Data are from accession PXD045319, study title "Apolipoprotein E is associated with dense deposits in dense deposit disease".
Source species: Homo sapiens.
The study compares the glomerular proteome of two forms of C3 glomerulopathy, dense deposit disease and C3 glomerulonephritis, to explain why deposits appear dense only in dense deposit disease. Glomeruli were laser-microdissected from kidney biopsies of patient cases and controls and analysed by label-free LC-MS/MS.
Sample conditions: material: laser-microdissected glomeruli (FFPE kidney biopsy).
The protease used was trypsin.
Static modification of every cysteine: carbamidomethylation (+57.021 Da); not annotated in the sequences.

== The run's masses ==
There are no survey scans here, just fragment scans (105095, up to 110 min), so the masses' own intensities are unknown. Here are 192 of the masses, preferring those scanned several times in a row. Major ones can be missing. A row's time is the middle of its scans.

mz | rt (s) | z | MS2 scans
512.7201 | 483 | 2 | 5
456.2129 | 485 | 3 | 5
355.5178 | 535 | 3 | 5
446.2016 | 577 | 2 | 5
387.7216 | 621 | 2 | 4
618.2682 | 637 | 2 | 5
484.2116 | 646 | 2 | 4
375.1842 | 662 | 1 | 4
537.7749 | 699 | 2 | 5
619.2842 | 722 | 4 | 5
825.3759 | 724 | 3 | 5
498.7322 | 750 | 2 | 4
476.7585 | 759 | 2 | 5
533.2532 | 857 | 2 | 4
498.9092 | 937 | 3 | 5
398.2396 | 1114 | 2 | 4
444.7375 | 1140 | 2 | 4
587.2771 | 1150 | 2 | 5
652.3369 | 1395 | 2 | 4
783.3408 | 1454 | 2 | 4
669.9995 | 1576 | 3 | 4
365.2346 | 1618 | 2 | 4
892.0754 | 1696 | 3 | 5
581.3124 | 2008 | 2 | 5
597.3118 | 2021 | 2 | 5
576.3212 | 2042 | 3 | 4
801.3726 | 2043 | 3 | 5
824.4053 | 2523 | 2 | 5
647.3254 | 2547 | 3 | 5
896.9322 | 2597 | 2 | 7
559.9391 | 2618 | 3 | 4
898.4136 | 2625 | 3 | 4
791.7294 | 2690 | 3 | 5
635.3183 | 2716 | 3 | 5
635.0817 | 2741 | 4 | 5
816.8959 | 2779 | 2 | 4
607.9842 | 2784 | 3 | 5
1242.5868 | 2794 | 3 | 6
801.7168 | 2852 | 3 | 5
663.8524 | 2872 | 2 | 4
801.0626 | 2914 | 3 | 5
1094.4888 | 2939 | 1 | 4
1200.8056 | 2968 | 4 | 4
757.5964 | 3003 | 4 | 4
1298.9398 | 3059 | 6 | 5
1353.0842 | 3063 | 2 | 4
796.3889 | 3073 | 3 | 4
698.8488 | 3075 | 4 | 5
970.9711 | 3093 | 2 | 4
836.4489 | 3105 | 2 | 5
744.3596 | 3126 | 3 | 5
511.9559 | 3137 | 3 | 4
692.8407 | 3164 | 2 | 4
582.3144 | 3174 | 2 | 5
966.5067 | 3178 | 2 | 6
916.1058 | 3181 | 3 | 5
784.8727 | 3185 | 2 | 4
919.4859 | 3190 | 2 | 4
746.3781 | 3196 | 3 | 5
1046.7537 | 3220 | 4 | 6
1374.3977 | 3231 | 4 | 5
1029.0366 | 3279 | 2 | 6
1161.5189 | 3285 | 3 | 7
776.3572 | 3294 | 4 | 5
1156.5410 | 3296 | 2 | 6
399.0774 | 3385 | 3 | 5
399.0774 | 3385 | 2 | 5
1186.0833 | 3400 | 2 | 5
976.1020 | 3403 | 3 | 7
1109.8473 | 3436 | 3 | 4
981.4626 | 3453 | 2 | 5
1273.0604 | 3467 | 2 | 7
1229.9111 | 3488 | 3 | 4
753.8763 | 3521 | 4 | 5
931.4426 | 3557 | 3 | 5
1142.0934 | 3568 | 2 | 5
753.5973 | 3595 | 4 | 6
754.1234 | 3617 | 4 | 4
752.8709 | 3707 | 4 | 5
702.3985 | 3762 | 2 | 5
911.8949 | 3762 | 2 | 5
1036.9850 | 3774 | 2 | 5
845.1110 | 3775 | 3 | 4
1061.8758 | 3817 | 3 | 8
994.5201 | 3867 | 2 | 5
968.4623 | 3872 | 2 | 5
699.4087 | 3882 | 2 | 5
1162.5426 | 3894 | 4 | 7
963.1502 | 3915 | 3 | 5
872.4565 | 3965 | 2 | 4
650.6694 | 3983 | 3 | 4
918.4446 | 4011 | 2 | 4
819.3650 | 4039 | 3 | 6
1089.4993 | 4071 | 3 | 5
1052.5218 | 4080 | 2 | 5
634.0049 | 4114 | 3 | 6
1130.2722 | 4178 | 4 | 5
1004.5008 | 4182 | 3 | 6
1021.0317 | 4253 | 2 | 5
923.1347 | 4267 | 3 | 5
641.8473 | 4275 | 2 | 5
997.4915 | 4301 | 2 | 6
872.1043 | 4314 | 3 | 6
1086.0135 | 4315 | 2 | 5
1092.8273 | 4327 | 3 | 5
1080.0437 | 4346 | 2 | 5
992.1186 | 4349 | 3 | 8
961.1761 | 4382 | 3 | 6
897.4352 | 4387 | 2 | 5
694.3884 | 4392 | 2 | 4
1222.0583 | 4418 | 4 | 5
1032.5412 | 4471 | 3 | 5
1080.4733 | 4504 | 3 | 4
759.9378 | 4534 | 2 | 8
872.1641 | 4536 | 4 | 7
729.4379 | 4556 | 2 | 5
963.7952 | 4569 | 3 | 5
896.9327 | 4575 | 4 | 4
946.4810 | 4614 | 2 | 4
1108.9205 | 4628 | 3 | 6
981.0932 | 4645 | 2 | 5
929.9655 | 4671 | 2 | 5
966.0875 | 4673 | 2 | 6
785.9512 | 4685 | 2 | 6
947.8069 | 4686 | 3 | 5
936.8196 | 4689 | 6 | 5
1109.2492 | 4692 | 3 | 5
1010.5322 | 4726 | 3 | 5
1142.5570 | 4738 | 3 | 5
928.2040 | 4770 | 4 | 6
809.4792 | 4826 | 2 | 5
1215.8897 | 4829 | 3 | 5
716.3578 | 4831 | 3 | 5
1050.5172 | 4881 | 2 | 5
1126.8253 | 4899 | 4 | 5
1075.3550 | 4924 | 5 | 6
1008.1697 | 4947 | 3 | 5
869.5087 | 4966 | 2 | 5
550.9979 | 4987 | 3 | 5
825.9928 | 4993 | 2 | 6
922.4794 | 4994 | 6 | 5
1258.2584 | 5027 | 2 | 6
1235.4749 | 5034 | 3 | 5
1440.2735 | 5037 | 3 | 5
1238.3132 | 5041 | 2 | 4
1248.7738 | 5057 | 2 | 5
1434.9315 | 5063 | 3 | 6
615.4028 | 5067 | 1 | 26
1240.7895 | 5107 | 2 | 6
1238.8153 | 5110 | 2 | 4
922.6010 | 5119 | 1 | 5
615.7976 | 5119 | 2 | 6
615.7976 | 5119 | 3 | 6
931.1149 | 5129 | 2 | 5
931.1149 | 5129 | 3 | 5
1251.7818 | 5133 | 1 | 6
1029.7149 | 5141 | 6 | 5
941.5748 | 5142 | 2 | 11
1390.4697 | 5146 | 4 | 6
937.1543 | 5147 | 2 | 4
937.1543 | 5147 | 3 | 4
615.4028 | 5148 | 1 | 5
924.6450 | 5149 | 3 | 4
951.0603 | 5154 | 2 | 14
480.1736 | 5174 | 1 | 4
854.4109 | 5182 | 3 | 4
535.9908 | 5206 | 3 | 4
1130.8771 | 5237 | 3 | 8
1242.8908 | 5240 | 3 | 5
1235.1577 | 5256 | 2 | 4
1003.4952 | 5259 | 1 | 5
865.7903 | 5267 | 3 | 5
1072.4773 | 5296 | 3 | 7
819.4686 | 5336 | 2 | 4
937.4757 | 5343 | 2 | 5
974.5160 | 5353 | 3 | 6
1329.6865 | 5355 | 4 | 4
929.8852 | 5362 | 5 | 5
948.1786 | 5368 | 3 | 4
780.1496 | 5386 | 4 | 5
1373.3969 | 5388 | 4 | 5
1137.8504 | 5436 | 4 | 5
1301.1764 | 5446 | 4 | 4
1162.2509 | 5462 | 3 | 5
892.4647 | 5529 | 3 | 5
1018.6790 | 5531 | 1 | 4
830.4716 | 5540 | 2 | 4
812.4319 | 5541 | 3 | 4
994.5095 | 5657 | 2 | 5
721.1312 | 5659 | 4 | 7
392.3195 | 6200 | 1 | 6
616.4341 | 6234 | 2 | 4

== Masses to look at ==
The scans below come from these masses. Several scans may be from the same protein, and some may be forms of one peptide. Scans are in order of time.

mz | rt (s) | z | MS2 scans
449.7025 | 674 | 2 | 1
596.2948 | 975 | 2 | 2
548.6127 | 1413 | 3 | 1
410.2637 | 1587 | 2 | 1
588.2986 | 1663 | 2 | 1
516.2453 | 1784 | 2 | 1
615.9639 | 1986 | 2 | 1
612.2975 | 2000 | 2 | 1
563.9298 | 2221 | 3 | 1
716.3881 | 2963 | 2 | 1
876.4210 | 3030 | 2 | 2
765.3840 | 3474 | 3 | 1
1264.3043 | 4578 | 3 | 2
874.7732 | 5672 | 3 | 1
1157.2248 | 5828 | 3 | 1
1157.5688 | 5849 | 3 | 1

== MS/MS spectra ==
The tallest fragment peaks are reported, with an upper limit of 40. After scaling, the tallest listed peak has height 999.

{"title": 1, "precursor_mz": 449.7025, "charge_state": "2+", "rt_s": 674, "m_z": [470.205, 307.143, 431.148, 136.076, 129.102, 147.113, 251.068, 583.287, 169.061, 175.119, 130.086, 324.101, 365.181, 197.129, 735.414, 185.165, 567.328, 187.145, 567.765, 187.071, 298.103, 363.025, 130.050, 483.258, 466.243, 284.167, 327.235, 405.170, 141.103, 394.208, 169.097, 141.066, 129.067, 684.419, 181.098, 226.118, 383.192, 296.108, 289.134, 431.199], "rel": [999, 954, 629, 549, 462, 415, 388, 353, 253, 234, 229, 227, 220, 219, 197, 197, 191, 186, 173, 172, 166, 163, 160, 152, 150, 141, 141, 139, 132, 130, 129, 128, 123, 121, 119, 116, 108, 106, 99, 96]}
Best match: EGEIYCK
Reliability: 99%
Protein: Cysteine and glycine-rich protein 2 (CSRP2, Q16527)
Fragment ions: y1 147.113, y2 307.143, y3 470.205, y4 583.287, b2 187.071, y1-H2O 129.102, y1-NH3 130.086, y2-H2O 289.134, b2-H2O 169.061, b3-H2O 298.103, int YC-CO 296.108, int YC 324.101, Imm-Y 136.076

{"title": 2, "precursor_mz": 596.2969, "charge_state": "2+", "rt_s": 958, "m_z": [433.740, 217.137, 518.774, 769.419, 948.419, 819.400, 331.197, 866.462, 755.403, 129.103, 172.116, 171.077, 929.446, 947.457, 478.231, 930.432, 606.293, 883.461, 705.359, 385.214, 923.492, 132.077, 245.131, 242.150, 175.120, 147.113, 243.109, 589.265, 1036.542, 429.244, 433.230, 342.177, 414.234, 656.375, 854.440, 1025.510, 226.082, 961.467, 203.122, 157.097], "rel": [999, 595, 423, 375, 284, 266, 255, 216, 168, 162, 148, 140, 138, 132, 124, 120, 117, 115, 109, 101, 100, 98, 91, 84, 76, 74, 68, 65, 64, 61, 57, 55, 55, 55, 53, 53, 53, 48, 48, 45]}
Best match: MLQNVQM[+15.9949]PSK
Reliability: 99%
Protein: Dipeptidyl peptidase 4 (DPP4, P27487)
Fragment ions: y1 147.113, y3 331.197, y4 478.231, y5 606.293, y6 705.359, y7 819.400, y8 947.457, b2 245.131, y1-H2O 129.103, y4-CH4SO 414.234, y5-NH3 589.265, y7-CH4SO 755.403, y8-CH4SO 883.461, y8-H2O 929.446, y8-NH3 930.432, a2 217.137, int QNV 342.177

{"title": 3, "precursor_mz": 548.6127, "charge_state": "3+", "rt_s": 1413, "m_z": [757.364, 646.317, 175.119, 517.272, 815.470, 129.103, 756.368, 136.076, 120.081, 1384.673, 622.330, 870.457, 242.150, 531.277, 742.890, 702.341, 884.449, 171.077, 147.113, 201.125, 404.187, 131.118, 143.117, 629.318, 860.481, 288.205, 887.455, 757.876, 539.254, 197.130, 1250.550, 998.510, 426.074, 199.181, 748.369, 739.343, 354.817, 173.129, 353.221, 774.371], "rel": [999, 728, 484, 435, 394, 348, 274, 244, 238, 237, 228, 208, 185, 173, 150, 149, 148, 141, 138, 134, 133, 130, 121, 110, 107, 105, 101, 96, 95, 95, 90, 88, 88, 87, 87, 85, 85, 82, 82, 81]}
Best match: LQEK[+14.0157]EDLQELNDR
Reliability: 50%
Also possible: LQE[+14.0157]KEDLQELNDR (prob. 15%); LQEKE[+14.0157]DLQELNDR (prob. 15%); LQEKED[+14.0157]LQELNDR (prob. 10%)
Localization is not certain.
Protein: Prelamin-A/C (LMNA, P02545)
Fragment ions (best match): y1 175.119, y3 404.187, y4 517.272, y5 646.317, y6 774.371, y7 887.455, b2 242.150, b6 757.364, b7 870.457, b8 998.510, y6-H2O 756.368, y11-H2O 1384.673

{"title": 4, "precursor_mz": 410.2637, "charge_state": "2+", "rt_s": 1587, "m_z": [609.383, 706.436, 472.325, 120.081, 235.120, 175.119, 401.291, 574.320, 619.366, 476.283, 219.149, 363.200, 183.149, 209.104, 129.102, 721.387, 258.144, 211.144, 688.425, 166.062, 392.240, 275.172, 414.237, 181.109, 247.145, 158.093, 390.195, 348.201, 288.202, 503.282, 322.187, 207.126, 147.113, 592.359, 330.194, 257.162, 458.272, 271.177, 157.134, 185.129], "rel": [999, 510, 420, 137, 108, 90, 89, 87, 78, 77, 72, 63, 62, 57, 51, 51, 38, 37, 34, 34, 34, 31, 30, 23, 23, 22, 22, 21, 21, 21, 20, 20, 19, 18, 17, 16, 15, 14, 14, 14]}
Best match: KGAKFLR
Reliability: 85%
Also possible: anything else (prob. 15%)
Protein: Protein NDNF (NDNF, Q8TB73)
Fragment ions: y1 175.119, y2 288.202, b3 257.162, y1-NH3 158.093, y2-NH3 271.177, Imm-F 120.081
Likely co-fragmented peptide: VFALDQK (2+), giving y1 147.113, b2 247.145, y2 275.172, y3 390.195, y4 503.282, y5 574.320, y6 721.387

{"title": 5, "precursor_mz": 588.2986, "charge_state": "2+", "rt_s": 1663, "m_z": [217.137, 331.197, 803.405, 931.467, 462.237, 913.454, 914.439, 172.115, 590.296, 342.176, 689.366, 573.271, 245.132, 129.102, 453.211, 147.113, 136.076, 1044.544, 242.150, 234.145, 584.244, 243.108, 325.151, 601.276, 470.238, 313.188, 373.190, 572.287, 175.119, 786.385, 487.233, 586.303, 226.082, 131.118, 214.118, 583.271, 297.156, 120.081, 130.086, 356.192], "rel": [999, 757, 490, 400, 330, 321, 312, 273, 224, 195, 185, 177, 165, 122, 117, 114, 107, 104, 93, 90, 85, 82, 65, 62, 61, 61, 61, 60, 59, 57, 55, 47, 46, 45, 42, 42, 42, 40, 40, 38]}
Against scan 2, this peptide measures about 16.00 Da lighter. Recurring here: scan 2's b2, y1 and y3. Moved by the same mass: scan 2's y4 to 462.237, y5 to 590.296, y6 to 689.366, y7 to 803.405, y8 to 931.467.
Best match: MLQNVQMPSK
Reliability: 99%
Protein: Dipeptidyl peptidase 4 (DPP4, P27487)
Fragment ions: y1 147.113, y2 234.145, y3 331.197, y4 462.237, y5 590.296, y6 689.366, y7 803.405, y8 931.467, y9 1044.544, b2 245.132, b3 373.190, b4 487.233, b5 586.303, y1-H2O 129.102, y1-NH3 130.086, y3-H2O 313.188, y5-H2O 572.287, y5-NH3 573.271, y7-NH3 786.385, y8-H2O 913.454, y8-NH3 914.439, a2 217.137, int NV 214.118, int LQ 242.150, int QN 243.108, int QNV 342.176, int LQN 356.192, int QNVQ 470.238

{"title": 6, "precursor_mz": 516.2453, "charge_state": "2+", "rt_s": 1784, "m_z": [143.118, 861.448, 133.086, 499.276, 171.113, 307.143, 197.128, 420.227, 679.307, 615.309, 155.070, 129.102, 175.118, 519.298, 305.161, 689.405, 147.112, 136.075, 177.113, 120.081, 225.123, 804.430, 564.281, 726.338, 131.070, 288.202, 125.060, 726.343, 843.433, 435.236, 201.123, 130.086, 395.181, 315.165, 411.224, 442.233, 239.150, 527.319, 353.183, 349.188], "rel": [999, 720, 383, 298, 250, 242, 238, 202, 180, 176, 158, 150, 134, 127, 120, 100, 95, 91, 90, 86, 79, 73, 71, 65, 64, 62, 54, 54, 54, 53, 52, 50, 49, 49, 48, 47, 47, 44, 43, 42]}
Best match: [-17.0265]-QLQDEM[+15.9949]LR
Reliability: 99%
Protein: Prelamin-A/C (LMNA, P02545)
Fragment ions: y1 175.118, y2 288.202, y3 435.236, y4 564.281, y5 679.307, b2 225.123, b3 353.183, y5-CH4SO 615.309, y6-H2O++ 395.181, a2 197.128

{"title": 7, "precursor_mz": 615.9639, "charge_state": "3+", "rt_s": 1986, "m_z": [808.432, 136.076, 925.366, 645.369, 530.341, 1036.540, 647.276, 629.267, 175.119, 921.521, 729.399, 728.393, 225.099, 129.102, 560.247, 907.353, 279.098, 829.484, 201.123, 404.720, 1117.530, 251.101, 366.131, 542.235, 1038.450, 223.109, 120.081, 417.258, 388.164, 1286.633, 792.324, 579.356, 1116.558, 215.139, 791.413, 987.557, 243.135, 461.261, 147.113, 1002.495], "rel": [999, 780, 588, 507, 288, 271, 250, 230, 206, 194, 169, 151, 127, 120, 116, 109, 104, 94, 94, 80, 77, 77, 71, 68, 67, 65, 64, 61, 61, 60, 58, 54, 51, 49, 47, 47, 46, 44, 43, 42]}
Best match: HSYTASYDIYDLNKR
Reliability: 99%
Protein: Dipeptidyl peptidase 4 (DPP4, P27487)
Fragment ions: y1 175.119, y3 417.258, y4 530.341, y5 645.369, y6 808.432, y6++ 404.720, y7 921.521, y7++ 461.261, y8 1036.540, y10 1286.633, b2 225.099, b3 388.164, b5 560.247, b6 647.276, b8 925.366, b9 1038.450, y6-NH3 791.413, b5-H2O 542.235, b6-H2O 629.267, b7-H2O 792.324, b8-H2O 907.353, int SY-CO 223.109, int SY 251.101, int YD 279.098, int SYD 366.131, Imm-Y 136.076

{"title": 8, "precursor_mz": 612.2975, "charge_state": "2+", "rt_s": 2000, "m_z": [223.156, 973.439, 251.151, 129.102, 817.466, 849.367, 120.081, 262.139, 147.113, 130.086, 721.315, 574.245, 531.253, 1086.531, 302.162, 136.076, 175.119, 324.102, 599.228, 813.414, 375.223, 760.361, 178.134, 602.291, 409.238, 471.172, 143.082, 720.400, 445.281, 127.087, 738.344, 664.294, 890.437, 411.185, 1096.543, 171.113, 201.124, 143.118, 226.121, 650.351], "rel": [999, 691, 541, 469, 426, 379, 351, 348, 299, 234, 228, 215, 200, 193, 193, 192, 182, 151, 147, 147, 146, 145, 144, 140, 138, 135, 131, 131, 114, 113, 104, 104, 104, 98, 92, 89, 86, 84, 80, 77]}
Best match: HICYFQIDK
Reliability: 99%
Protein: Dipeptidyl peptidase 4 (DPP4, P27487)
Fragment ions: y1 147.113, y2 262.139, y3 375.223, y5 650.351, y6 813.414, y7 973.439, y8 1086.531, b2 251.151, b3 411.185, b4 574.245, b5 721.315, b6 849.367, y1-H2O 129.102, y1-NH3 130.086, a2 223.156, int CY 324.102, int CYF 471.172, int CYFQ 599.228, Imm-F 120.081, Imm-Y 136.076

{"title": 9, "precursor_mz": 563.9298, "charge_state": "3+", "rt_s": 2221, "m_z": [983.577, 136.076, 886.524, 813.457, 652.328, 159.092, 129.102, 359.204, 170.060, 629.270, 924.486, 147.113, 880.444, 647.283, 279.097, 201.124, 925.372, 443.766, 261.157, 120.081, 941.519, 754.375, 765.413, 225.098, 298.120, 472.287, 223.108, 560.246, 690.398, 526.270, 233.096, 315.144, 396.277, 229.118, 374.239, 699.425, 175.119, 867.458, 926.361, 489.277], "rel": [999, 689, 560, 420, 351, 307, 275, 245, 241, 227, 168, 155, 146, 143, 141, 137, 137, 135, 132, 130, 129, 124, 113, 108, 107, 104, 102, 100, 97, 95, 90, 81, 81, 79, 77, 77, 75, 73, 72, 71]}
Relative to scan 7, this peptide measures about 156.10 Da lighter. Recurring here: that scan's b2, b5, b6 and b8. Shifted by that mass: scan 7's y3 to 261.157 (y2 here), y4 to 374.239 (y3 here), y6 to 652.328 (y5 here), y7 to 765.413 (y6 here), y8 to 880.444 (y7 here).
Best match: HSYTASYDIYDLNK
Reliability: 99%
Protein: Dipeptidyl peptidase 4 (DPP4, P27487)
Fragment ions: y1 147.113, y2 261.157, y3 374.239, y5 652.328, y6 765.413, y7 880.444, b2 225.098, b5 560.246, b6 647.283, b8 925.372, y1-H2O 129.102, b6-H2O 629.270, Imm-Y 136.076
Likely co-fragmented peptide: WQNNLLPSR (2+), giving y1 175.119, b2 315.144, y3 359.204, y4 472.287, y7 813.457, y8 941.519

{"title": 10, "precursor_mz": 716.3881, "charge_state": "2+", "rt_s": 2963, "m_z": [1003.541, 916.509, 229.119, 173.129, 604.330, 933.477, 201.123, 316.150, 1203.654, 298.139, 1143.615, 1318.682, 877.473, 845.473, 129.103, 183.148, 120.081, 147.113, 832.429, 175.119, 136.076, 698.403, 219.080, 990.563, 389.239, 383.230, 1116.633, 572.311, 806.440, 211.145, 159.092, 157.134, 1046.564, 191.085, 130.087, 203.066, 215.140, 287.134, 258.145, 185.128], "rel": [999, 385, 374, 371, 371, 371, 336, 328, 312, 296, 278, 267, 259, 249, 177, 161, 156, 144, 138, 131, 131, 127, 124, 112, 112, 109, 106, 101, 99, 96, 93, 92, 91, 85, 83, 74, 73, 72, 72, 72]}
Best match: IDSLSAQLSQLQ[+0.9840]K
Reliability: 95%
Protein: Prelamin-A/C (LMNA, P02545)
Fragment ions: y1 147.113, y3 389.239, y5 604.330, y7 845.473, y8 916.509, y9 1003.541, y10 1116.633, y11 1203.654, y12 1318.682, b2 229.119, b3 316.150, y1-H2O 129.103, y1-NH3 130.087, y2-H2O 258.145, b3-H2O 298.139, a2 201.123, int DS 203.066, int SAQ 287.134

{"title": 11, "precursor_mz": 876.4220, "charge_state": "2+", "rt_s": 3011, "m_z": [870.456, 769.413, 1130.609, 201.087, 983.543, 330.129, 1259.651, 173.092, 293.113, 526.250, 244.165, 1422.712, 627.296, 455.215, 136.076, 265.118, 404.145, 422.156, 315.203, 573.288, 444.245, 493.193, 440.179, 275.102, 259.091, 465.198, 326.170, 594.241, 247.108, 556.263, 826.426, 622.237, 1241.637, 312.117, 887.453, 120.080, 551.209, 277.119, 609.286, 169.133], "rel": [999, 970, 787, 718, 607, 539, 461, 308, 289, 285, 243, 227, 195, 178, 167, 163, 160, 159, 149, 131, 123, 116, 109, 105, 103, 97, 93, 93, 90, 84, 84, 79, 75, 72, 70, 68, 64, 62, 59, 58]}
Best match: AEEYEFLTPVEEAPK
Reliability: 99%
Protein: Rho GDP-dissociation inhibitor 1 (ARHGDIA, P52565)
Fragment ions: y2 244.165, y3 315.203, y4 444.245, y5 573.288, y7 769.413, y8 870.456, y9 983.543, y10 1130.609, y11 1259.651, y12 1422.712, b2 201.087, b3 330.129, b4 493.193, b5 622.237, y5-NH3 556.263, y11-H2O 1241.637, b3-H2O 312.117, a2 173.092, a4 465.198, a5 594.241, int EE 259.091, int EY-CO 265.118, int EY-H2O 275.102, int EF 277.119, int EY 293.113, int PVE 326.170, int EEY-H2O 404.145, int EEY 422.156, int YEF 440.179, int PVEE 455.215, int PVEEA 526.250, Imm-F 120.080, Imm-Y 136.076

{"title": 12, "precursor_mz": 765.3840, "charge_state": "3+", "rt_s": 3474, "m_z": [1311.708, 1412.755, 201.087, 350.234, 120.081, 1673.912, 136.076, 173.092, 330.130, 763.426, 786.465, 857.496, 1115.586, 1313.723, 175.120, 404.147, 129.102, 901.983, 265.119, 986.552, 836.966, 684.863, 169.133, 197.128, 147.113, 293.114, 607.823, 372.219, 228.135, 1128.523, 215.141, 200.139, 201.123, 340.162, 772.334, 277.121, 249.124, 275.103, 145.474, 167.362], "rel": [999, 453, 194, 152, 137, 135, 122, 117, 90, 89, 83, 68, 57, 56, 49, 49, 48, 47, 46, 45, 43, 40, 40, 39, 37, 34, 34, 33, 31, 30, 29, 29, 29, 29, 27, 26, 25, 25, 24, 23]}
Against scan 11, the neutral mass is about 542.30 Da heavier. Shared peaks include that scan's b2 and b3. Shifted by that mass: that scan's y2 to 786.465 (y7 here), y3 to 857.496 (y8 here), y4 to 986.552 (y9 here), y5 to 1115.586 (y10 here), y7 to 1311.708 (y12 here).
Best match: AEEYEFLTPVEEAPK[+14.0157]GMLAR
Reliability: 80%
Also possible: anything else (prob. 20%)
Protein: Rho GDP-dissociation inhibitor 1 (ARHGDIA, P52565), if the peptide is right
Fragment ions: y1 175.120, y7 786.465, y8 857.496, y9 986.552, y10 1115.586, y11++ 607.823, y12 1311.708, y13 1412.755, y14++ 763.426, y15++ 836.966, b2 201.087, b3 330.130, a2 173.092, int PV-CO 169.133, int PV 197.128, int K[+14.0157]G 200.139, int LT 215.141, int EF-CO 249.124, int EY-CO 265.119, int EY-H2O 275.103, int EF 277.121, int EY 293.114, Imm-F 120.081, Imm-Y 136.076

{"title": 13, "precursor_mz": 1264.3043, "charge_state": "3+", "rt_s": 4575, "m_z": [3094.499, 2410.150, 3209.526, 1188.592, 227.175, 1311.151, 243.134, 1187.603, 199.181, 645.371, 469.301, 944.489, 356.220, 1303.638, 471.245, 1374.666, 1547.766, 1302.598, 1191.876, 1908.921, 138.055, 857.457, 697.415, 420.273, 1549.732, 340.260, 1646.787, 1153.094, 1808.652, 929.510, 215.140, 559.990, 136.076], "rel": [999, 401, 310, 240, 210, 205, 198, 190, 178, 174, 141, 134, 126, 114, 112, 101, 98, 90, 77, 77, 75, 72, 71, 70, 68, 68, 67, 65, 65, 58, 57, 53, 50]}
Best match: LILELDPTFEPIPTHMNALGSQAN[+0.9840]GSVSPDSVGGGLR
Reliability: 70%
Also possible: LILELDPTFEPIPTHMN[+0.9840]ALGSQANGSVSPDSVGGGLR (prob. 10%); LILELDPTFEPIPTHMNALGSQ[+0.9840]ANGSVSPDSVGGGLR (prob. 5%); anything else (prob. 15%)
Localization is not certain.
Protein: Tensin-3 (TNS3, Q68CZ2)
Fragment ions (best match): y7 645.371, y9 857.457, y10 944.489, y13 1187.603, y25 2410.150, y31 3094.499, y31++ 1547.766, y32 3209.526, b2 227.175, b3 340.260, b4 469.301, b6 697.415, b26++ 1374.666, a2 199.181, int LE-CO 215.140, int LE 243.134, int ILE 356.220, int LELD 471.245

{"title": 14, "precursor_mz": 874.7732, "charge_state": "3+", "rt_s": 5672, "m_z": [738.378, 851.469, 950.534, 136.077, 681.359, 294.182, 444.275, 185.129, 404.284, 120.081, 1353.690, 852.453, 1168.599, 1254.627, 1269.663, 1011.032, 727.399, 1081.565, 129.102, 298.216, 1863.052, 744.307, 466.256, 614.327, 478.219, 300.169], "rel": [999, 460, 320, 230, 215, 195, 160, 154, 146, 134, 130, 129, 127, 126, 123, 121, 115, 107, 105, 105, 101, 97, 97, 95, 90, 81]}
Best match: IAIWGWSYGGYVTSMVLGSGSGVFK
Reliability: 90%
Protein: Dipeptidyl peptidase 4 (DPP4, P27487)
Fragment ions: y2 294.182, y7 681.359, y8 738.378, y9 851.469, y10 950.534, y11 1081.565, y12 1168.599, y13 1269.663, b2 185.129, b3 298.216, b6 727.399, y1-H2O 129.102, int IW 300.169, Imm-F 120.081, Imm-Y 136.077

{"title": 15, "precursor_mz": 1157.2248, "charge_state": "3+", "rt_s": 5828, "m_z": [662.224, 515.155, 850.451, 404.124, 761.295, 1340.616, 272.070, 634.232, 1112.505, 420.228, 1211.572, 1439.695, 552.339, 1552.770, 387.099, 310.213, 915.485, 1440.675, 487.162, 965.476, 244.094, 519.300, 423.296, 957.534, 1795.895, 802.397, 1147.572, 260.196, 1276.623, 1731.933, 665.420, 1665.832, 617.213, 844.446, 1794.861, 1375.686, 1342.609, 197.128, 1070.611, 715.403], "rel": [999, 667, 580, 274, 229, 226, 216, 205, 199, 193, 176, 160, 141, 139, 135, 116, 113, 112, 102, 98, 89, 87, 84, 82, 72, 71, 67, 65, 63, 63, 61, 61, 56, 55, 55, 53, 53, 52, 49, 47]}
Best match: [-17.0265]-QCDQFVAEYEPVLIEILVEVM[+15.9949]DPSFVCLK
Reliability: 99%
Protein: Prosaposin (PSAP, P07602)
Fragment ions: y2 260.196, y3 420.228, y4 519.300, y7 850.451, y8 965.476, y9 1112.505, y10 1211.572, y11 1340.616, y12 1439.695, y13 1552.770, y14 1665.832, b2 272.070, b3 387.099, b4 515.155, b5 662.224, b6 761.295, y11-CH4SO 1276.623, y12-CH4SO 1375.686, a4 487.162, a5 634.232, int PV 197.128, int DQ 244.094, int PVL 310.213, int CDQ 404.124, int PVLI 423.296, int PVLIE 552.339, int PVLIEI 665.420

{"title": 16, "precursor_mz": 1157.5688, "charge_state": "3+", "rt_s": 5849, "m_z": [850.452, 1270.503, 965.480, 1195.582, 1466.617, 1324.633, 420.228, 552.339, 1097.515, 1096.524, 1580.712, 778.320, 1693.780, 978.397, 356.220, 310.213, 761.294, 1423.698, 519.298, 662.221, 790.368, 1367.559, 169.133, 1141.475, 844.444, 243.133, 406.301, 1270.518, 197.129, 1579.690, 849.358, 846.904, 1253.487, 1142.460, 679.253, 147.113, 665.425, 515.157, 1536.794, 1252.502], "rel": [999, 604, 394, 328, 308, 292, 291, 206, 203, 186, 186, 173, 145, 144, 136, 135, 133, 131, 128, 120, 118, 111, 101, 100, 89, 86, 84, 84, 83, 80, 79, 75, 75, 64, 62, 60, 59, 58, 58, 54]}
Relative to scan 15, this peptide measures about 1.03 Da heavier. Shared peaks include scan 15's y3, y4, y7 and y8.
Best match: QCDQFVAEYEPVLIEILVEVMDPSFVCLK
Reliability: 99%
Protein: Prosaposin (PSAP, P07602)
Fragment ions: y1 147.113, y3 420.228, y4 519.298, y7 850.452, y8 965.480, y9 1096.524, y10 1195.582, y11 1324.633, y12 1423.698, y13 1536.794, b5 679.253, b6 778.320, b7 849.358, b8 978.397, b9 1141.475, b10 1270.503, b11 1367.559, b12 1466.617, b4-NH3 515.157, b5-NH3 662.221, b6-NH3 761.294, b10-H2O 1252.502, b10-NH3 1253.487, int PV-CO 169.133, int PV 197.129, int IE 243.133, int PVL 310.213, int LIE 356.220, int PVLIE 552.339, int PVLIEI 665.425

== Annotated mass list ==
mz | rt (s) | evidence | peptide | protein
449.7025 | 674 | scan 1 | EGEIYCK | CSRP2
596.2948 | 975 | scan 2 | MLQNVQM[+15.9949]PSK | DPP4
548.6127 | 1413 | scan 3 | LQEK[+14.0157]EDLQELNDR (site uncertain) | LMNA
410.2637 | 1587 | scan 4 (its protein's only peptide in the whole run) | KGAKFLR | NDNF (rests on one peptide)
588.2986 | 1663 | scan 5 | MLQNVQMPSK | DPP4
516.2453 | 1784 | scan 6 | [-17.0265]-QLQDEM[+15.9949]LR | LMNA
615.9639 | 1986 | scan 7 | HSYTASYDIYDLNKR | DPP4
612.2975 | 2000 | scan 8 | HICYFQIDK | DPP4
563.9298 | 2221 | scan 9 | HSYTASYDIYDLNK | DPP4
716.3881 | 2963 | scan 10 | IDSLSAQLSQLQ[+0.9840]K | LMNA
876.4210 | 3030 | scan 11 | AEEYEFLTPVEEAPK | ARHGDIA
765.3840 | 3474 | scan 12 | AEEYEFLTPVEEAPK[+14.0157]GMLAR (uncertain) | ARHGDIA, if the peptide is right
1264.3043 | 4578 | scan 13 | LILELDPTFEPIPTHMNALGSQAN[+0.9840]GSVSPDSVGGGLR (site uncertain) | TNS3
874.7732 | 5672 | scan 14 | IAIWGWSYGGYVTSMVLGSGSGVFK | DPP4
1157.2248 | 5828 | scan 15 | [-17.0265]-QCDQFVAEYEPVLIEILVEVM[+15.9949]DPSFVCLK | PSAP
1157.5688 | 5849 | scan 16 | QCDQFVAEYEPVLIEILVEVMDPSFVCLK | PSAP

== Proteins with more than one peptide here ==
- Scans 2, 5, 7, 8, 9 and 14: 5 peptides of Dipeptidyl peptidase 4 (DPP4, P27487). These scans cover residues 126-140, 383-391, 503-512 and 624-648 of its 766 residues.
- Scans 3, 6 and 10: 3 peptides of Prelamin-A/C (LMNA, P02545). These scans cover residues 29-41, 182-189 and 299-311 of its 664 residues.